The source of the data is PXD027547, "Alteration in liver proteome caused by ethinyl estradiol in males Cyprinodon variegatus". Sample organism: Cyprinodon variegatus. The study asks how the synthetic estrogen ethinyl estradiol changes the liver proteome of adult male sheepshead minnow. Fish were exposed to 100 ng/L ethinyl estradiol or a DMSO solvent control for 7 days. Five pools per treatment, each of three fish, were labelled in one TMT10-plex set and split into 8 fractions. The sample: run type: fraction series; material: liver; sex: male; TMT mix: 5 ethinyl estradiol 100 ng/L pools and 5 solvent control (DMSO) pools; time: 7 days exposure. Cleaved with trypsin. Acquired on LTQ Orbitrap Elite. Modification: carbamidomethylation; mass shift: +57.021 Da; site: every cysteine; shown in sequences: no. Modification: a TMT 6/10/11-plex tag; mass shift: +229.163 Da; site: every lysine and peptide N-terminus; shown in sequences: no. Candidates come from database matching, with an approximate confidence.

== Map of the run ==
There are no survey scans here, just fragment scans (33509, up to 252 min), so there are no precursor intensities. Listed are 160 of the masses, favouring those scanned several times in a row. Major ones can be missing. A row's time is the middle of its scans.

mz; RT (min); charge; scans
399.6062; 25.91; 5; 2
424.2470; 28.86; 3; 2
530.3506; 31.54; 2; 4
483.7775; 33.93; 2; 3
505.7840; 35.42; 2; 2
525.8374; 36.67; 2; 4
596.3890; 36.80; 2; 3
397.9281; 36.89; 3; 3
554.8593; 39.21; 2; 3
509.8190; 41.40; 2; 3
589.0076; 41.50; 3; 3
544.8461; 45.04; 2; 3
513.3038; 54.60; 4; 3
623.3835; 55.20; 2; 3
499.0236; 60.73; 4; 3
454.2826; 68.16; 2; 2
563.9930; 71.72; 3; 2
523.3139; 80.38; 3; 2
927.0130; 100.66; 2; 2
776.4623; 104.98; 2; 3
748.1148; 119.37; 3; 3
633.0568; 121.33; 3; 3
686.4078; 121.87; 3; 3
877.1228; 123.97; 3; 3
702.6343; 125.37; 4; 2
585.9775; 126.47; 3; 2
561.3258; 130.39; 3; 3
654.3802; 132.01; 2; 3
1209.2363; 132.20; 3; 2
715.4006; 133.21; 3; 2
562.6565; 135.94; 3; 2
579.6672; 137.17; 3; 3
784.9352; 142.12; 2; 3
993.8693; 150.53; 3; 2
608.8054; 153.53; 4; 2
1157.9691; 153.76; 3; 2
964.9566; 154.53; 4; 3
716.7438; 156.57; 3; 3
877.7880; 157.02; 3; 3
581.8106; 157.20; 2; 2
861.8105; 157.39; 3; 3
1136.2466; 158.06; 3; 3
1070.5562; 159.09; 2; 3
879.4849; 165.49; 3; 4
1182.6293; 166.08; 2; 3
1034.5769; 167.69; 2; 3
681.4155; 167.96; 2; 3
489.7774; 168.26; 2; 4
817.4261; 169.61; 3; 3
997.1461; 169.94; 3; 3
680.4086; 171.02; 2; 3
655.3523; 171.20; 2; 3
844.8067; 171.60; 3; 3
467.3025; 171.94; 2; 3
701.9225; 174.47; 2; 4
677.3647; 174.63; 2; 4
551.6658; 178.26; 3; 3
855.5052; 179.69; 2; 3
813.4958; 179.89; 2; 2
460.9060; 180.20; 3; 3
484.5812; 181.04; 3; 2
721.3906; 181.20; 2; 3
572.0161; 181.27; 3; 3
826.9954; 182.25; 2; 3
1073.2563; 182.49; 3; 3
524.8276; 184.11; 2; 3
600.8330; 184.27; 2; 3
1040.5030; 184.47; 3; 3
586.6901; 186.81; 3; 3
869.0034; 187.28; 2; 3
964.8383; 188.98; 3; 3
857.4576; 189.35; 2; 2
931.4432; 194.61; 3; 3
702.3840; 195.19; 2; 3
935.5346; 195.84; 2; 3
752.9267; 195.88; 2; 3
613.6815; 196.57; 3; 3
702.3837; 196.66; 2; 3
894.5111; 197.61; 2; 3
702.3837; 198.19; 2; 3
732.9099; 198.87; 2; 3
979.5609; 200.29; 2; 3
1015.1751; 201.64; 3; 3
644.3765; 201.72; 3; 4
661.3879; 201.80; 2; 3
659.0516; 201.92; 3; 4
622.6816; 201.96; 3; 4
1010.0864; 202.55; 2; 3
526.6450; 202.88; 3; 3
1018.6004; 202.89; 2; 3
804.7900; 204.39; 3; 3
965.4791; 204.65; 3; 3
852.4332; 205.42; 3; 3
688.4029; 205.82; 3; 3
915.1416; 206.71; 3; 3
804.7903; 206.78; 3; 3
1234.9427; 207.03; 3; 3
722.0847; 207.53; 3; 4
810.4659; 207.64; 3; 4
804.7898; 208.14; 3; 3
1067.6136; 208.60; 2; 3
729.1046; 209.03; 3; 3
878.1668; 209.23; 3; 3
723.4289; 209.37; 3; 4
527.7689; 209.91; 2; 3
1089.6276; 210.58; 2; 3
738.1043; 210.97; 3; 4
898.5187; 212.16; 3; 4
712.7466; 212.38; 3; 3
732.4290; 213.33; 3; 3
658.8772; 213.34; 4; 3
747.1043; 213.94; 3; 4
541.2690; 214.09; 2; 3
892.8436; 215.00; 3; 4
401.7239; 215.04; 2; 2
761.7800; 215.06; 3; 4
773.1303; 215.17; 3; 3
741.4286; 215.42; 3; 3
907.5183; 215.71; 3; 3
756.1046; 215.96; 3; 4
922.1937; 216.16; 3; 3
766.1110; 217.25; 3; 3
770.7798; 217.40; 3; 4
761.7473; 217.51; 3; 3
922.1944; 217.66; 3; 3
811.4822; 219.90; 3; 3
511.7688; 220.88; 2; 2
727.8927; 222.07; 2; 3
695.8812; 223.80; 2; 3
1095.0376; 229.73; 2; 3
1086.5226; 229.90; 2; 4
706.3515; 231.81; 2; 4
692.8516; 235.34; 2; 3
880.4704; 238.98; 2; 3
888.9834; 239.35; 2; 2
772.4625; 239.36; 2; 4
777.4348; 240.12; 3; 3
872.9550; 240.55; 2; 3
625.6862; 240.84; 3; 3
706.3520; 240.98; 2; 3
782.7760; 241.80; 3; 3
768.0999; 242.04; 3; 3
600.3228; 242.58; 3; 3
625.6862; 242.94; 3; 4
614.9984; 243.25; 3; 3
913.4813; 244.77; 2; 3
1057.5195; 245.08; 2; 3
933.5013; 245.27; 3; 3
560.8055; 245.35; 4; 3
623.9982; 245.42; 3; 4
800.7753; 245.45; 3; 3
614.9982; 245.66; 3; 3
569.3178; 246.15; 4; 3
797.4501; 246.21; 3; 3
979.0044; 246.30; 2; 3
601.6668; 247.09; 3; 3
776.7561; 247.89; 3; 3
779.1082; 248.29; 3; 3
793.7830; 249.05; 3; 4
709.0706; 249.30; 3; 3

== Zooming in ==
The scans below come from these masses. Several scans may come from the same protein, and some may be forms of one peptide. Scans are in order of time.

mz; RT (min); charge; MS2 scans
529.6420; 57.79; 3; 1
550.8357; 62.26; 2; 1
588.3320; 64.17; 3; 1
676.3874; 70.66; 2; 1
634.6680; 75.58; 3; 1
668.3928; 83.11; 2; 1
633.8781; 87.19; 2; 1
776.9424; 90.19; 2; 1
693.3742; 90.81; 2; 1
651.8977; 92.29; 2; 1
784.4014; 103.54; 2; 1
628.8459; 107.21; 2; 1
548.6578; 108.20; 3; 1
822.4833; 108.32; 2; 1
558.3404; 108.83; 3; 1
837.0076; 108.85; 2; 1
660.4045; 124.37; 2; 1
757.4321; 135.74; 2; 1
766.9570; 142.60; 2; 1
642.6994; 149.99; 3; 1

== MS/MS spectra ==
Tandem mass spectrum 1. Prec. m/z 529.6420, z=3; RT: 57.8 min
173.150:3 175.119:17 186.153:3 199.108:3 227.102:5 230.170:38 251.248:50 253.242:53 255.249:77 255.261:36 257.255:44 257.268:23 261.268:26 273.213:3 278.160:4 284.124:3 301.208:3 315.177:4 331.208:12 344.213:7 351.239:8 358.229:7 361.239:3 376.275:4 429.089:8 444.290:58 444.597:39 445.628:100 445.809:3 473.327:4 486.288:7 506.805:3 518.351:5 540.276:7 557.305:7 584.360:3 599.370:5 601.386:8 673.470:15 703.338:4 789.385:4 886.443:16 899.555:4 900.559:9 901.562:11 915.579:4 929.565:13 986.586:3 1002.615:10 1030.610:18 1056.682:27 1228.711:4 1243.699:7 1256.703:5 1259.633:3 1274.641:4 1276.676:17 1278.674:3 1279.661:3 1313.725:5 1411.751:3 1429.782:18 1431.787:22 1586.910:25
Best hit: NKPMTPEGVR (prob. 99%)
From: Peroxisomal multifunctional enzyme type 2 (A0A3Q2GPE7)
Peaks accounted for:
y1: 175.119
intact tag: 230.170
y3: 331.208
b1: 344.213
b2++: 351.239
b5-H2O++: 506.805
y5-NH3: 540.276
y5: 557.305
a2: 673.470
y7: 789.385
y8: 886.443
a4: 901.562
b4: 929.565
a5: 1002.615
b5: 1030.610
a7: 1228.711
y9: 1243.699
b7: 1256.703
b8: 1313.725
precursor: 1586.910

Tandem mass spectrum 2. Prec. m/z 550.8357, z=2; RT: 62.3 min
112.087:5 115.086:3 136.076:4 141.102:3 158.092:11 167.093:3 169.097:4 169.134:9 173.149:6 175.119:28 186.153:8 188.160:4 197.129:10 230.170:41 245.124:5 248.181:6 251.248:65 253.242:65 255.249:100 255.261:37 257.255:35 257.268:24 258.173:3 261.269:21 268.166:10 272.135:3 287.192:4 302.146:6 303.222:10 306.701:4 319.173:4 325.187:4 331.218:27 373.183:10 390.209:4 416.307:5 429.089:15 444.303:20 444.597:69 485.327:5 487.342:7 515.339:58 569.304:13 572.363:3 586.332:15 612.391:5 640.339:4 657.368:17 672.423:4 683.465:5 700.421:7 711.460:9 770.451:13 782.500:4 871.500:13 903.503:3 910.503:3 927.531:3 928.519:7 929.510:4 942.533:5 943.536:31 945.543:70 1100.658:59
Best hit: TIAPVAGSR (prob. 99%)
From: Peroxisomal multifunctional enzyme type 2 (A0A3Q2GPE7)
Peaks accounted for:
imm(R-NH3): 112.087
y1-NH3: 158.092
y1: 175.119
intact tag: 230.170
y2-NH3: 245.124
APV internal: 268.166
y3-NH3: 302.146
a1: 303.222
y3: 319.173
PVAG internal: 325.187
b1: 331.218
y4-NH3: 373.183
y4: 390.209
a2: 416.307
b2: 444.303
a3: 487.342
b3: 515.339
y6-NH3: 569.304
y6: 586.332
b4: 612.391
y7-NH3: 640.339
y7: 657.368
a5: 683.465
b5: 711.460
y8: 770.451
b6: 782.500
precursor: 1100.658

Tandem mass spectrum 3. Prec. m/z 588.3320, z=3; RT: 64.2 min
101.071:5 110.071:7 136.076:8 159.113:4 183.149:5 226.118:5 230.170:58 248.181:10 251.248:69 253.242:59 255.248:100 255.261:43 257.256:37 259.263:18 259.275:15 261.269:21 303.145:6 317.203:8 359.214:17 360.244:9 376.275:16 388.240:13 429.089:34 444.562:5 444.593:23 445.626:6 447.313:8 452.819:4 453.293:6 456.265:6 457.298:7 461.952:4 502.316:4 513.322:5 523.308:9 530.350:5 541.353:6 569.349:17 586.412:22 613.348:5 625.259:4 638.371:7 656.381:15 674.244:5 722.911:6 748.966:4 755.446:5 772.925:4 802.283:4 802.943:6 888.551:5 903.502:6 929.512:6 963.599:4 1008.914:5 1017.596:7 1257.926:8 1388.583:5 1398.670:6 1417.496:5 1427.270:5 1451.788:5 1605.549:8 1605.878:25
Best hit: EPLM[+15.9949]SLVDWAK (prob. 40%) / EPISVSPAQM[+15.9949]TK picked at isotope +1 (prob. 15%) / EPLSM[+15.9949]LVDWAK (prob. 5%)
From: SET domain containing 1A, histone lysine methyltransferase (A0A3Q2FSV7), if the peptide is right
Fragments explained for the first candidate:
intact tag: 230.170
y3++: 317.203
b1: 359.214
y1: 376.275
y2: 447.313
b2: 456.265
a3: 541.353
b3: 569.349

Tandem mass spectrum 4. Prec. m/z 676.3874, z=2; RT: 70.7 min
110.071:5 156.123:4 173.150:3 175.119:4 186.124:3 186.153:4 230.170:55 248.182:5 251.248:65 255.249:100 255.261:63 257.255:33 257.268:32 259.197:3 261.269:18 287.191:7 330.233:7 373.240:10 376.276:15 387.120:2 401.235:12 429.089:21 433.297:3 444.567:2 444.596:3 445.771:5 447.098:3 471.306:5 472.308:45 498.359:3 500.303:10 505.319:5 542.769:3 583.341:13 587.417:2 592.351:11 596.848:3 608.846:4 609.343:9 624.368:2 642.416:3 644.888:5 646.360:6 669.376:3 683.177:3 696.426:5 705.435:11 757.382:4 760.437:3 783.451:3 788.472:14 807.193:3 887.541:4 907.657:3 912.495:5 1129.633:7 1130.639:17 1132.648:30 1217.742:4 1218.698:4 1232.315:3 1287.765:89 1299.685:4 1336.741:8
Best hit: GNVM[+15.9949]LSEK (prob. 99%)
From: Peroxisomal multifunctional enzyme type 2 (A0A3Q2GPE7)
Peaks accounted for:
intact tag: 230.170
a1: 259.197
b1: 287.191
a2: 373.240
y1: 376.276
b2: 401.235
a3: 472.308
b3: 500.303
y2: 505.319
b4-CH4SO: 583.341
y3: 592.351
b5-CH4SO: 696.426
y4: 705.435
b6-CH4SO: 783.451
y5-CH4SO: 788.472
y6-CH4SO: 887.541
b7-CH4SO: 912.495

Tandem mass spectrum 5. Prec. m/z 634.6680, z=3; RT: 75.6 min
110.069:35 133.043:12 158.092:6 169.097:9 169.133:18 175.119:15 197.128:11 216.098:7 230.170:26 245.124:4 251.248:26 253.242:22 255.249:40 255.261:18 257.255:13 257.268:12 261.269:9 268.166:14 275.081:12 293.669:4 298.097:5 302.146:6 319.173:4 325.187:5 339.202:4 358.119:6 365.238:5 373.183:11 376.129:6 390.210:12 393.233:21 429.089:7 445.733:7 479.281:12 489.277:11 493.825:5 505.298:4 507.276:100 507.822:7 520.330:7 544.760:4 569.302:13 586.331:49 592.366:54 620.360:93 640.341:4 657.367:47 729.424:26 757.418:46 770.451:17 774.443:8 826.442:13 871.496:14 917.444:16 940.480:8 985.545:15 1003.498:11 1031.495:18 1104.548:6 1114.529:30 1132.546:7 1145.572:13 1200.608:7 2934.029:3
Against scan 2, the neutral mass is about 801.33 Da heavier. Shared peaks include scan 2's y1, y3, y4, y6, y7 and y8. Shifted by that mass: scan 2's b1 to 1132.546 (b7 here).
Best hit: YNIHCNTIAPVAGSR (prob. 99%)
From: Peroxisomal multifunctional enzyme type 2 (A0A3Q2GPE7)
Peaks accounted for:
imm(C(cam)): 133.043
y1-NH3: 158.092
AP internal: 169.097
PV-CO internal: 169.133
y1: 175.119
PV internal: 197.128
NT internal: 216.098
intact tag: 230.170
y2-NH3: 245.124
APV internal: 268.166
CN internal: 275.081
y6++: 293.669
HC internal: 298.097
y3-NH3: 302.146
y3: 319.173
PVAG internal: 325.187
APVA internal: 339.202
CNT-H2O internal: 358.119
a1: 365.238
y4-NH3: 373.183
CNT internal: 376.129
y4: 390.210
b1: 393.233
a2: 479.281
y5: 489.277
b2: 507.276
y6-NH3: 569.302
y6: 586.331
a3: 592.366
b3: 620.360
y7-NH3: 640.341
y7: 657.367
a4: 729.424
b4: 757.418
y8: 770.451
y9: 871.496
b5: 917.444
y10: 985.545
a6: 1003.498
b6: 1031.495
a7: 1104.548
b7-H2O: 1114.529
b7: 1132.546
y11: 1145.572

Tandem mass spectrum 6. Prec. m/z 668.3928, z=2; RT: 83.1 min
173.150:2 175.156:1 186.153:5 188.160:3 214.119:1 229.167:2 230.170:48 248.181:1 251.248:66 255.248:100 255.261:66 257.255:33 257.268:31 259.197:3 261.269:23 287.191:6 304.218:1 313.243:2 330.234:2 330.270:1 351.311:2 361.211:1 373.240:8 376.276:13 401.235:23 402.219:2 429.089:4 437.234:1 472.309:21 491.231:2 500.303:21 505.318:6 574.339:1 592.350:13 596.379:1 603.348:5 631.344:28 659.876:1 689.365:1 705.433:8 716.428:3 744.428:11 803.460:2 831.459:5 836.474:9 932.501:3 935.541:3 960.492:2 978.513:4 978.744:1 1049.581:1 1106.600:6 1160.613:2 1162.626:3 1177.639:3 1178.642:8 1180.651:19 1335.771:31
Compared with scan 4, the neutral mass is about 15.99 Da lighter. Recurring here: that scan's b1, b2, b3, y1, y2, y3 and y4.
Best hit: GNVMLSEK (prob. 99%)
From: Peroxisomal multifunctional enzyme type 2 (A0A3Q2GPE7)
Peaks accounted for:
intact tag: 230.170
a1: 259.197
b1: 287.191
a2: 373.240
y1: 376.276
b2: 401.235
a3: 472.309
b3: 500.303
y2: 505.318
y3-H2O: 574.339
y3: 592.350
a4: 603.348
b4: 631.344
precursor-NH3++: 659.876
y4: 705.433
a5: 716.428
b5: 744.428
a6: 803.460
b6: 831.459
y5: 836.474
a7: 932.501
y6: 935.541
b7: 960.492
y7: 1049.581
precursor: 1335.771

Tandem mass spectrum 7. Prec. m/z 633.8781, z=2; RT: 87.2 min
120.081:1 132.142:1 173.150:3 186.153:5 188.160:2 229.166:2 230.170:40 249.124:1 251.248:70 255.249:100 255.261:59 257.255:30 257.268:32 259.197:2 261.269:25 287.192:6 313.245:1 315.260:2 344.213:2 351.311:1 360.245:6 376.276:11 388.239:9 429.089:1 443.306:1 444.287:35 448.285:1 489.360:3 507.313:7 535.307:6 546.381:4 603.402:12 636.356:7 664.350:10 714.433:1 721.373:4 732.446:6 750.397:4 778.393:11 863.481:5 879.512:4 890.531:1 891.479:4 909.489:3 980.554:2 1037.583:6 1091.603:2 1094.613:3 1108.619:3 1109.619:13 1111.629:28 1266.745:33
Best hit: GTFEGGLK (prob. 99%)
From: Succinate--CoA ligase [ADP-forming] subunit beta, mitochondrial (SUCLA2, A0A3Q2DKI6)
Peaks accounted for:
imm(F): 120.081
intact tag: 230.170
a1: 259.197
b1: 287.192
a2: 360.245
y1: 376.276
b2: 388.239
y2: 489.360
a3: 507.313
b3: 535.307
y3: 546.381
y4: 603.402
a4: 636.356
b4: 664.350
y5-H2O: 714.433
b5: 721.373
y5: 732.446
a6: 750.397
b6: 778.393
a7: 863.481
y6: 879.512
b7: 891.479
y7: 980.554
precursor: 1266.745

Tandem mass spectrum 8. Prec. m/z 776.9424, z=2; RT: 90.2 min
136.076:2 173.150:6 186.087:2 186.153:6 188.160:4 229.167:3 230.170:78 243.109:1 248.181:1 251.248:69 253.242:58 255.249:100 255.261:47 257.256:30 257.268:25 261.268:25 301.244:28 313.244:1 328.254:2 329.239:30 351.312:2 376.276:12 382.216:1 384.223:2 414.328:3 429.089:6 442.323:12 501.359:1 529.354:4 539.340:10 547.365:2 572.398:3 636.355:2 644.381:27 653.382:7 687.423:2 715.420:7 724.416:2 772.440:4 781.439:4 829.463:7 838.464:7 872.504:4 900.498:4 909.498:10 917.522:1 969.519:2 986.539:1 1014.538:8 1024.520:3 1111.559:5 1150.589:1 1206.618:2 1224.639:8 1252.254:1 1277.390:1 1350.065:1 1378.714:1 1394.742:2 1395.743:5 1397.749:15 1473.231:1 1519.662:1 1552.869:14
Best hit: VLSDAGGANYK (prob. 99%)
From: Elongation factor Tu (A0A3Q2GD18)
Peaks accounted for:
imm(Y): 136.076
AGG internal: 186.087
intact tag: 230.170
GAN internal: 243.109
a1: 301.244
b1: 329.239
y1: 376.276
a2: 414.328
b2: 442.323
a3: 501.359
b3: 529.354
y2: 539.340
y3-NH3: 636.355
b4: 644.381
y3: 653.382
a5: 687.423
b5: 715.420
y4: 724.416
b6: 772.440
y5: 781.439
b7: 829.463
y6: 838.464
a8: 872.504
b8: 900.498
y7: 909.498
b9: 1014.538
y8: 1024.520
y9: 1111.559
y10: 1224.639
precursor: 1552.869

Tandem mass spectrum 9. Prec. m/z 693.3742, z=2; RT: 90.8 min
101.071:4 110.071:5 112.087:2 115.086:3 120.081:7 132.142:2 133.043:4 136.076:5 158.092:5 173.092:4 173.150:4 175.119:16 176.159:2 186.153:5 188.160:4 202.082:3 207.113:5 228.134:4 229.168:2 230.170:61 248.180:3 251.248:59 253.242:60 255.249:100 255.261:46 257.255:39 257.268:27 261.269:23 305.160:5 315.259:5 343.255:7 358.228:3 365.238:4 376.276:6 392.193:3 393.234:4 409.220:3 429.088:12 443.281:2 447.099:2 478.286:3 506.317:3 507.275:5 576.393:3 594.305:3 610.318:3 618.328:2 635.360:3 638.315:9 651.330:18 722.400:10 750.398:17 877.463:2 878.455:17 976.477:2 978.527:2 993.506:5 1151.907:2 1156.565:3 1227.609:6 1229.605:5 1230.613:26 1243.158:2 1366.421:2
Best hit: YNSGVQVSFR (prob. 99%)
From: Rho GTPase-activating protein 1-like (A0A3Q2CZL5)
Peaks accounted for:
imm(Q): 101.071
imm(R-NH3): 112.087
imm(F): 120.081
imm(Y): 136.076
y1-NH3: 158.092
y1: 175.119
intact tag: 230.170
y2-NH3: 305.160
a1: 365.238
y3-NH3: 392.193
b1: 393.234
y3: 409.220
b2: 507.275
b3: 594.305
b4: 651.330
a5: 722.400
b5: 750.398
b6: 878.455
y9-NH3: 976.477
y9: 993.506

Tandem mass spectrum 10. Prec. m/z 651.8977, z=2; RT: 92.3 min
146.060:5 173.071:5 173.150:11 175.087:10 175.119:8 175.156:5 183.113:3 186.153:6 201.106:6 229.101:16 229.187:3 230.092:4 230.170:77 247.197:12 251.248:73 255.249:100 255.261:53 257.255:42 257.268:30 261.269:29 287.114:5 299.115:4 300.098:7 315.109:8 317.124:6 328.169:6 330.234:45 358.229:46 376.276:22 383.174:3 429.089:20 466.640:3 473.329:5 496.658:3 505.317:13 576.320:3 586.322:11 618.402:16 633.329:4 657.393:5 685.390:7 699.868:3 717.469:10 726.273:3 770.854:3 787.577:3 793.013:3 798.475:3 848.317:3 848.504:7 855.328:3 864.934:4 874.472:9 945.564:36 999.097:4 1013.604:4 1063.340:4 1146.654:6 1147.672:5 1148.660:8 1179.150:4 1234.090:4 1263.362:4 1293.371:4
Best hit: QPMVLEK (prob. 99%)
From: Elongation factor Tu (A0A3Q2GD18)
Peaks accounted for:
intact tag: 230.170
PMV internal: 328.169
a1: 330.234
b1: 358.229
y1: 376.276
y2: 505.317
b3: 586.322
y3: 618.402
a4: 657.393
b4: 685.390
y4: 717.469
b5: 798.475
y5: 848.504
y6: 945.564

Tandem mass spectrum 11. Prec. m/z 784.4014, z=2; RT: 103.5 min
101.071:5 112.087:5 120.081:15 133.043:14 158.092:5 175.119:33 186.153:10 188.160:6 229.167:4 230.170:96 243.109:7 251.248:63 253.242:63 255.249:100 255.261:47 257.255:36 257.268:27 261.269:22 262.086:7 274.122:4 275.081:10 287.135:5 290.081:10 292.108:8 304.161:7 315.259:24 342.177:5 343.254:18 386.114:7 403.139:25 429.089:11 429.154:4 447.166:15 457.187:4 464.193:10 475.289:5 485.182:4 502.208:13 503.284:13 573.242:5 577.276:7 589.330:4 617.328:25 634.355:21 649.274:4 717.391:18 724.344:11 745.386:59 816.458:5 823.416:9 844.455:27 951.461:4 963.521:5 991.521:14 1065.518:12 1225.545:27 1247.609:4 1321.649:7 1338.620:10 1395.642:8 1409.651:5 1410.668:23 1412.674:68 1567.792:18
Best hit: ICNQVFICER (prob. 99%)
From: Succinate--CoA ligase [ADP-forming] subunit beta, mitochondrial (SUCLA2, A0A3Q2DKI6)
Peaks accounted for:
imm(Q): 101.071
imm(R-NH3): 112.087
imm(F): 120.081
imm(C(cam)): 133.043
y1-NH3: 158.092
y1: 175.119
intact tag: 230.170
y2-NH3: 287.135
y2: 304.161
a1: 315.259
NQV internal: 342.177
b1: 343.254
CNQ internal: 403.139
y3-NH3: 447.166
y3: 464.193
a2: 475.289
CNQV internal: 502.208
b2: 503.284
y4: 577.276
a3: 589.330
b3: 617.328
a4: 717.391
y5: 724.344
b4: 745.386
a5: 816.458
y6: 823.416
b5: 844.455
b6: 991.521
y8: 1065.518
y9: 1225.545
b8-NH3: 1247.609
precursor: 1567.792

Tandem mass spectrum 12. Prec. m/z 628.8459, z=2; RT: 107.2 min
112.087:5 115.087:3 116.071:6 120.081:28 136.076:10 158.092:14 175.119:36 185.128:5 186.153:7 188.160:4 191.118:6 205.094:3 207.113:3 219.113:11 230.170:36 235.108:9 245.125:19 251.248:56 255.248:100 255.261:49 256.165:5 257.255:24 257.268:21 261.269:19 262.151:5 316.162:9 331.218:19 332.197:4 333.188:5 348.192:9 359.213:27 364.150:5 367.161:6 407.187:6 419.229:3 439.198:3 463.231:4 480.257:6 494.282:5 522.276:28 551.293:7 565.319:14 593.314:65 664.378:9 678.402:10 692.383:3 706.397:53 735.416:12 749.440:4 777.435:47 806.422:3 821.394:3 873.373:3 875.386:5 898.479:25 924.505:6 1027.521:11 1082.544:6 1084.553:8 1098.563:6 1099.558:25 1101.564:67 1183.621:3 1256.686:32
Best hit: EYALAFASR (prob. 99%)
From: Peroxisomal multifunctional enzyme type 2 (A0A3Q2GPE7)
Peaks accounted for:
imm(R-NH3): 112.087
imm(F): 120.081
imm(Y): 136.076
y1-NH3: 158.092
y1: 175.119
AL internal: 185.128
AF-CO internal: 191.118
YA-CO internal: 207.113
AF internal: 219.113
intact tag: 230.170
YA internal: 235.108
y2-NH3: 245.125
ALA internal: 256.165
y2: 262.151
y3-NH3: 316.162
a1: 331.218
LAF internal: 332.197
y3: 333.188
YAL internal: 348.192
b1: 359.213
YALA internal: 419.229
y4-NH3: 463.231
y4: 480.257
a2: 494.282
b2: 522.276
y5: 551.293
a3: 565.319
b3: 593.314
y6: 664.378
a4: 678.402
b4: 706.397
y7: 735.416
a5: 749.440
b5: 777.435
y8: 898.479
b6: 924.505
precursor: 1256.686

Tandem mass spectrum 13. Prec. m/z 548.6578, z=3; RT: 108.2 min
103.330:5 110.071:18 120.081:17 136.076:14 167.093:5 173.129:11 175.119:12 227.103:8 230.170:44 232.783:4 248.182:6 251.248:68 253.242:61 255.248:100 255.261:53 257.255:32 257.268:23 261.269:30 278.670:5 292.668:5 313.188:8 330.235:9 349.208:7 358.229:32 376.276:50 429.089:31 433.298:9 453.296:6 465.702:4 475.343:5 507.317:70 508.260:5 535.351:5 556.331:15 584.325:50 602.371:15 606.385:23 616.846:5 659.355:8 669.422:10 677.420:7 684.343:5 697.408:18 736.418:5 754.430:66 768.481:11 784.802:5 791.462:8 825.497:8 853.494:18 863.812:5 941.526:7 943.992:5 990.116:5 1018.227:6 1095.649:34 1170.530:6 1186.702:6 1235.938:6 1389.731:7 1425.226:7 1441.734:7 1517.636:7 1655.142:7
Best hit: QPELGVNAVMK (prob. 99%)
From: Elongation factor Tu (A0A3Q2GD18)
Peaks accounted for:
intact tag: 230.170
a1: 330.235
b1: 358.229
y1: 376.276
y2: 507.317
a3: 556.331
b3: 584.325
y3: 606.385
y4: 677.420
b4: 697.408
b5-H2O: 736.418
b5: 754.430
y5: 791.462
b6: 853.494

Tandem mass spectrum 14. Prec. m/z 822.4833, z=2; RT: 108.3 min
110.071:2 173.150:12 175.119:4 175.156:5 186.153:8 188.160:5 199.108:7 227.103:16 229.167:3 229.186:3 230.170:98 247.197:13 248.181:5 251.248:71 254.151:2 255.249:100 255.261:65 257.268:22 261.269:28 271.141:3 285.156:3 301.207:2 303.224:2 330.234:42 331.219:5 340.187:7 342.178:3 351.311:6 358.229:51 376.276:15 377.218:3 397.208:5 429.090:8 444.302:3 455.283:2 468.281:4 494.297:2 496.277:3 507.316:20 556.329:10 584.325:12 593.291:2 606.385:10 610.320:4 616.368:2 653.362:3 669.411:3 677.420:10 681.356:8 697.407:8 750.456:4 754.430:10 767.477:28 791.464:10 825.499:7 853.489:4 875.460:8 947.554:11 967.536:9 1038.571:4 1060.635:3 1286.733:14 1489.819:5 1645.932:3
The same neutral mass as scan 13, at another charge and at about the same time. The peaks in common include that scan's b4, b5, b6, y1, y2, y3, y4 and y5.
Best hit: QPELGVNAVMK (prob. 99%)
From: Elongation factor Tu (A0A3Q2GD18)
Peaks accounted for:
intact tag: 230.170
GVN internal: 271.141
VNA internal: 285.156
a1: 330.234
PEL internal: 340.187
GVNA internal: 342.178
b1: 358.229
y1: 376.276
PELG internal: 397.208
b2: 455.283
PELGV internal: 496.277
y2: 507.316
a3: 556.329
b3: 584.325
y3: 606.385
PELGVN internal: 610.320
a4: 669.411
y4: 677.420
b4: 697.407
b5: 754.430
y5: 791.464
a6: 825.499
b6: 853.489
y7: 947.554
b7: 967.536
b8: 1038.571
y8: 1060.635
y10: 1286.733

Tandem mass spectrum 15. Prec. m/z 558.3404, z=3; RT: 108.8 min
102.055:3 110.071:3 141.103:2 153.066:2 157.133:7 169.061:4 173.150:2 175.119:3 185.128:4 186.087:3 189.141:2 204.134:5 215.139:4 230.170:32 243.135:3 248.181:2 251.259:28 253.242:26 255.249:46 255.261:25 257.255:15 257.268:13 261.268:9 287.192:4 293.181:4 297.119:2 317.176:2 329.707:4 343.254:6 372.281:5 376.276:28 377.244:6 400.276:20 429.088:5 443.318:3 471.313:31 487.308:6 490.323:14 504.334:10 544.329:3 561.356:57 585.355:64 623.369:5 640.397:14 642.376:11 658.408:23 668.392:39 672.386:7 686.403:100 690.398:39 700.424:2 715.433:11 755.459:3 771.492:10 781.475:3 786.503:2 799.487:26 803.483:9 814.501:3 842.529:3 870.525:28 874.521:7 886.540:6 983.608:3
Best hit: GLANTLAIEGQK (prob. 99%)
From: Peroxisomal multifunctional enzyme type 2 (A0A3Q2GPE7)
Peaks accounted for:
imm(E): 102.055
LA-CO internal: 157.133
LA internal: 185.128
AN internal: 186.087
TL internal: 215.139
intact tag: 230.170
IE internal: 243.135
b1: 287.192
a2: 372.281
y1: 376.276
b2: 400.276
a3: 443.318
b3: 471.313
y2-NH3: 487.308
y2: 504.334
y3-NH3: 544.329
y3: 561.356
b4: 585.355
a5: 658.408
b5-H2O: 668.392
y4-H2O: 672.386
b5: 686.403
y4: 690.398
a6: 771.492
b6-H2O: 781.475
b6: 799.487
y5: 803.483
a7: 842.529
b7: 870.525
y6: 874.521
b8: 983.608

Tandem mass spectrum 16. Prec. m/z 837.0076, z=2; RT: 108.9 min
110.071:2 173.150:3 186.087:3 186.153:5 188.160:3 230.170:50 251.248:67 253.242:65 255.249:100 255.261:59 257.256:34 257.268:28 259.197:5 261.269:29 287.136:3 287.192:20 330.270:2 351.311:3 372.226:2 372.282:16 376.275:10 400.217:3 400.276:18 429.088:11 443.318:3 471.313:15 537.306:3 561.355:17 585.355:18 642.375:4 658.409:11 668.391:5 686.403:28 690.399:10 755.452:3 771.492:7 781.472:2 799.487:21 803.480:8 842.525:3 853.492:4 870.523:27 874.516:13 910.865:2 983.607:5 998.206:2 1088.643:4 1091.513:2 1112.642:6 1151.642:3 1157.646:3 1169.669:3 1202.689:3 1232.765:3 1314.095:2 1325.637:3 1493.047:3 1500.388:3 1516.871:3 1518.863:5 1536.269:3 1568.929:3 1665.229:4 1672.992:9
Same neutral mass as scan 15, in a different charge state and at about the same time. Recurring here: scan 15's b6, b7, b8, y1, y3, y4, y5 and y6.
Best hit: GLANTLAIEGQK (prob. 99%)
From: Peroxisomal multifunctional enzyme type 2 (A0A3Q2GPE7)
Peaks accounted for:
intact tag: 230.170
a1: 259.197
ANT internal: 287.136
b1: 287.192
a2: 372.282
y1: 376.275
LANT internal: 400.217
b2: 400.276
a3: 443.318
b3: 471.313
y3: 561.355
b4: 585.355
a5: 658.409
b5-H2O: 668.391
b5: 686.403
y4: 690.399
a6: 771.492
b6-H2O: 781.472
b6: 799.487
y5: 803.480
a7: 842.525
b7-NH3: 853.492
b7: 870.523
y6: 874.516
b8: 983.607
y8: 1088.643
b9: 1112.642
b10: 1169.669
y9: 1202.689
precursor: 1672.992

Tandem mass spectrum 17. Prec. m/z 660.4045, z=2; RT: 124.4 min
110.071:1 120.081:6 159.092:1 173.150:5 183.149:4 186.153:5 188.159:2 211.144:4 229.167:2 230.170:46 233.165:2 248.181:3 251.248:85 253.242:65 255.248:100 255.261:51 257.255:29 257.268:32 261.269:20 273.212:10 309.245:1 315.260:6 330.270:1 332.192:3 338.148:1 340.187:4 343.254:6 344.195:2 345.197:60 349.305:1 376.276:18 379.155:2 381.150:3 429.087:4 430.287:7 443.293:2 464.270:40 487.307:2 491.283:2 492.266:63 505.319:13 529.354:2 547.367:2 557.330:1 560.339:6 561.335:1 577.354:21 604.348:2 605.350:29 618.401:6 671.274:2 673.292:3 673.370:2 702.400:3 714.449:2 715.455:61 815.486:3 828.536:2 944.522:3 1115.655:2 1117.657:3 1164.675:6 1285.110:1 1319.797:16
Best hit: DFIPLEK (prob. 99%)
From: Starch-binding domain-containing protein 1 (A0A3Q2DRS7)
Peaks accounted for:
imm(F): 120.081
intact tag: 230.170
PLE internal: 340.187
b1: 345.197
y1: 376.276
a2: 464.270
y2-H2O: 487.307
b2: 492.266
y2: 505.319
a3: 577.354
b3: 605.350
y3: 618.401
b4: 702.400
y4: 715.455
b5: 815.486
y5: 828.536
b6: 944.522
precursor: 1319.797

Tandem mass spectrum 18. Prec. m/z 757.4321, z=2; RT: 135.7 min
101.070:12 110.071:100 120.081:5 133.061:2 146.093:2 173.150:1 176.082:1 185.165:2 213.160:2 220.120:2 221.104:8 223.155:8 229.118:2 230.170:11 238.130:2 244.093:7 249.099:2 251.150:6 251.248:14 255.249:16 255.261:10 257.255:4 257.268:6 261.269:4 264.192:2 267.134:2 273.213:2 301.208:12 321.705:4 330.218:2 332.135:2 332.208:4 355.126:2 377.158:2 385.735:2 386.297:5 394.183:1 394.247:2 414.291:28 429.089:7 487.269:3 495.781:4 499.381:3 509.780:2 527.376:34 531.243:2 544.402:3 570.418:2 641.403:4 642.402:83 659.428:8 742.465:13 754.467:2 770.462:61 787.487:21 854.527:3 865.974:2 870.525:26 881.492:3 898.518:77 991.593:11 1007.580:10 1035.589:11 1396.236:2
Best hit: ALLDQQHLVFT (prob. 99%)
From: Rho GTPase-activating protein 1-like (A0A3Q2CZL5)
Peaks accounted for:
imm(Q): 101.070
imm(H): 110.071
imm(F): 120.081
LV-CO internal: 185.165
LV internal: 213.160
HL-CO internal: 223.155
LD internal: 229.118
intact tag: 230.170
DQ internal: 244.093
HL internal: 251.150
y2: 267.134
a1: 273.213
b1: 301.208
a2: 386.297
QQH internal: 394.183
b2: 414.291
a3: 499.381
b7-NH3++: 509.780
b3: 527.376
b4: 642.402
a5: 742.465
b5: 770.462
a6: 870.525
b6-NH3: 881.492
b6: 898.518

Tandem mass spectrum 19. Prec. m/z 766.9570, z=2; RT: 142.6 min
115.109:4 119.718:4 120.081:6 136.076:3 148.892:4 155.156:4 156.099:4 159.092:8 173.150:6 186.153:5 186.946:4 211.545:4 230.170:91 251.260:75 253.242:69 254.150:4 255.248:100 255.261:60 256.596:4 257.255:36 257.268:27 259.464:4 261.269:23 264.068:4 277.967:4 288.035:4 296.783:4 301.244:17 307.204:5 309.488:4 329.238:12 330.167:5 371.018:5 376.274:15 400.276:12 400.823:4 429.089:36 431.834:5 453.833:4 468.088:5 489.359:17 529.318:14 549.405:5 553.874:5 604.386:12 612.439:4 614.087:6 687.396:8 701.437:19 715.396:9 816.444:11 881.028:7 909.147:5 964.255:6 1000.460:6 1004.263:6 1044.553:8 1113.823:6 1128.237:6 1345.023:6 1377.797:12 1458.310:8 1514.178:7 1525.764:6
Best hit: VAEWTIDLK (prob. 99%)
From: Peroxisomal multifunctional enzyme type 2 (A0A3Q2GPE7)
Peaks accounted for:
imm(W): 159.092
intact tag: 230.170
a1: 301.244
b1: 329.238
y1: 376.274
b2: 400.276
y2: 489.359
b3: 529.318
y3: 604.386
b4: 715.396
b5: 816.444
b7: 1044.553

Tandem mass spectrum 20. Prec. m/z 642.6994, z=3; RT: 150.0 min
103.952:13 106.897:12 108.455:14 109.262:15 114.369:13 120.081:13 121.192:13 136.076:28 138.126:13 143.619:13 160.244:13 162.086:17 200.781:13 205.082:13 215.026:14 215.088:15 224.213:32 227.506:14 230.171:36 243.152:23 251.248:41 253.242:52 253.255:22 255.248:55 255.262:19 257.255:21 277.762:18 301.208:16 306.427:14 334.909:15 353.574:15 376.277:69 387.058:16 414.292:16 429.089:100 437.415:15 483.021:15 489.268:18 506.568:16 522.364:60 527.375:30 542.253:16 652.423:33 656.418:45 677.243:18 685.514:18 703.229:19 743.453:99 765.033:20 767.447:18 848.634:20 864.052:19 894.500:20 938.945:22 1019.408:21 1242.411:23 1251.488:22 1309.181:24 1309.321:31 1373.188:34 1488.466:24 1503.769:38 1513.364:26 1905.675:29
Best hit: AILESISTDDYLK (prob. 99%)
From: Starch-binding domain-containing protein 1 (A0A3Q2DRS7)
Peaks accounted for:
imm(Y): 136.076
intact tag: 230.171
b1: 301.208
y1: 376.277
b2: 414.292
b3: 527.375
y3: 652.423
b4: 656.418
b5: 743.453
y4: 767.447

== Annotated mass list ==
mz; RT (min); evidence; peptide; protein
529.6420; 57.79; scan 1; NKPMTPEGVR; Peroxisomal multifunctional enzyme type 2 (A0A3Q2GPE7)
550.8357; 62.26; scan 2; TIAPVAGSR; Peroxisomal multifunctional enzyme type 2 (A0A3Q2GPE7)
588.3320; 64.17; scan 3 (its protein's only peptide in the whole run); EPLM[+15.9949]SLVDWAK (only a guess); SET domain containing 1A, histone lysine methyltransferase (A0A3Q2FSV7), if the peptide is right (rests on one peptide)
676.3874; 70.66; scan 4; GNVM[+15.9949]LSEK; Peroxisomal multifunctional enzyme type 2 (A0A3Q2GPE7)
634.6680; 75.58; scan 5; YNIHCNTIAPVAGSR; Peroxisomal multifunctional enzyme type 2 (A0A3Q2GPE7)
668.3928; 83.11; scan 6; GNVMLSEK; Peroxisomal multifunctional enzyme type 2 (A0A3Q2GPE7)
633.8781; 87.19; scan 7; GTFEGGLK; SUCLA2
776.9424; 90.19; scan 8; VLSDAGGANYK; Elongation factor Tu (A0A3Q2GD18)
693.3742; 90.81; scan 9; YNSGVQVSFR; Rho GTPase-activating protein 1-like (A0A3Q2CZL5)
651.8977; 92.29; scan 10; QPMVLEK; Elongation factor Tu (A0A3Q2GD18)
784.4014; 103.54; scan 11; ICNQVFICER; SUCLA2
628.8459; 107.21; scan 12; EYALAFASR; Peroxisomal multifunctional enzyme type 2 (A0A3Q2GPE7)
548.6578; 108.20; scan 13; QPELGVNAVMK; Elongation factor Tu (A0A3Q2GD18)
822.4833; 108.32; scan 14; QPELGVNAVMK; Elongation factor Tu (A0A3Q2GD18)
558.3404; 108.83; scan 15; GLANTLAIEGQK; Peroxisomal multifunctional enzyme type 2 (A0A3Q2GPE7)
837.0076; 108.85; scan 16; GLANTLAIEGQK; Peroxisomal multifunctional enzyme type 2 (A0A3Q2GPE7)
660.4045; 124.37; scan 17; DFIPLEK; Starch-binding domain-containing protein 1 (A0A3Q2DRS7)
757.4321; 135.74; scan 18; ALLDQQHLVFT; Rho GTPase-activating protein 1-like (A0A3Q2CZL5)
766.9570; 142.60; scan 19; VAEWTIDLK; Peroxisomal multifunctional enzyme type 2 (A0A3Q2GPE7)
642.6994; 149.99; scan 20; AILESISTDDYLK; Starch-binding domain-containing protein 1 (A0A3Q2DRS7)

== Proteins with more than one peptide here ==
- Scans 1, 2, 4, 5, 6, 12, 15, 16 and 19: 7 peptides of Peroxisomal multifunctional enzyme type 2 (A0A3Q2GPE7). These scans cover residues 22-30, 171-197, 259-268, 662-670 and 719-726 of its 737 residues.
- Scans 7 and 11: 2 peptides of Succinate--CoA ligase [ADP-forming] subunit beta, mitochondrial (SUCLA2, A0A3Q2DKI6). These scans cover residues 112-119 and 154-163 of its 466 residues.
- Scans 8, 10, 13 and 14: 3 peptides of Elongation factor Tu (A0A3Q2GD18). These scans cover residues 75-85, 223-233 and 407-413 of its 446 residues.
- Scans 9 and 18: 2 peptides of Rho GTPase-activating protein 1-like (A0A3Q2CZL5). These scans cover residues 294-303 and 419-429 of its 429 residues.
- Scans 17 and 20: 2 peptides of Starch-binding domain-containing protein 1 (A0A3Q2DRS7). These scans cover residues 108-120 and 271-277 of its 335 residues.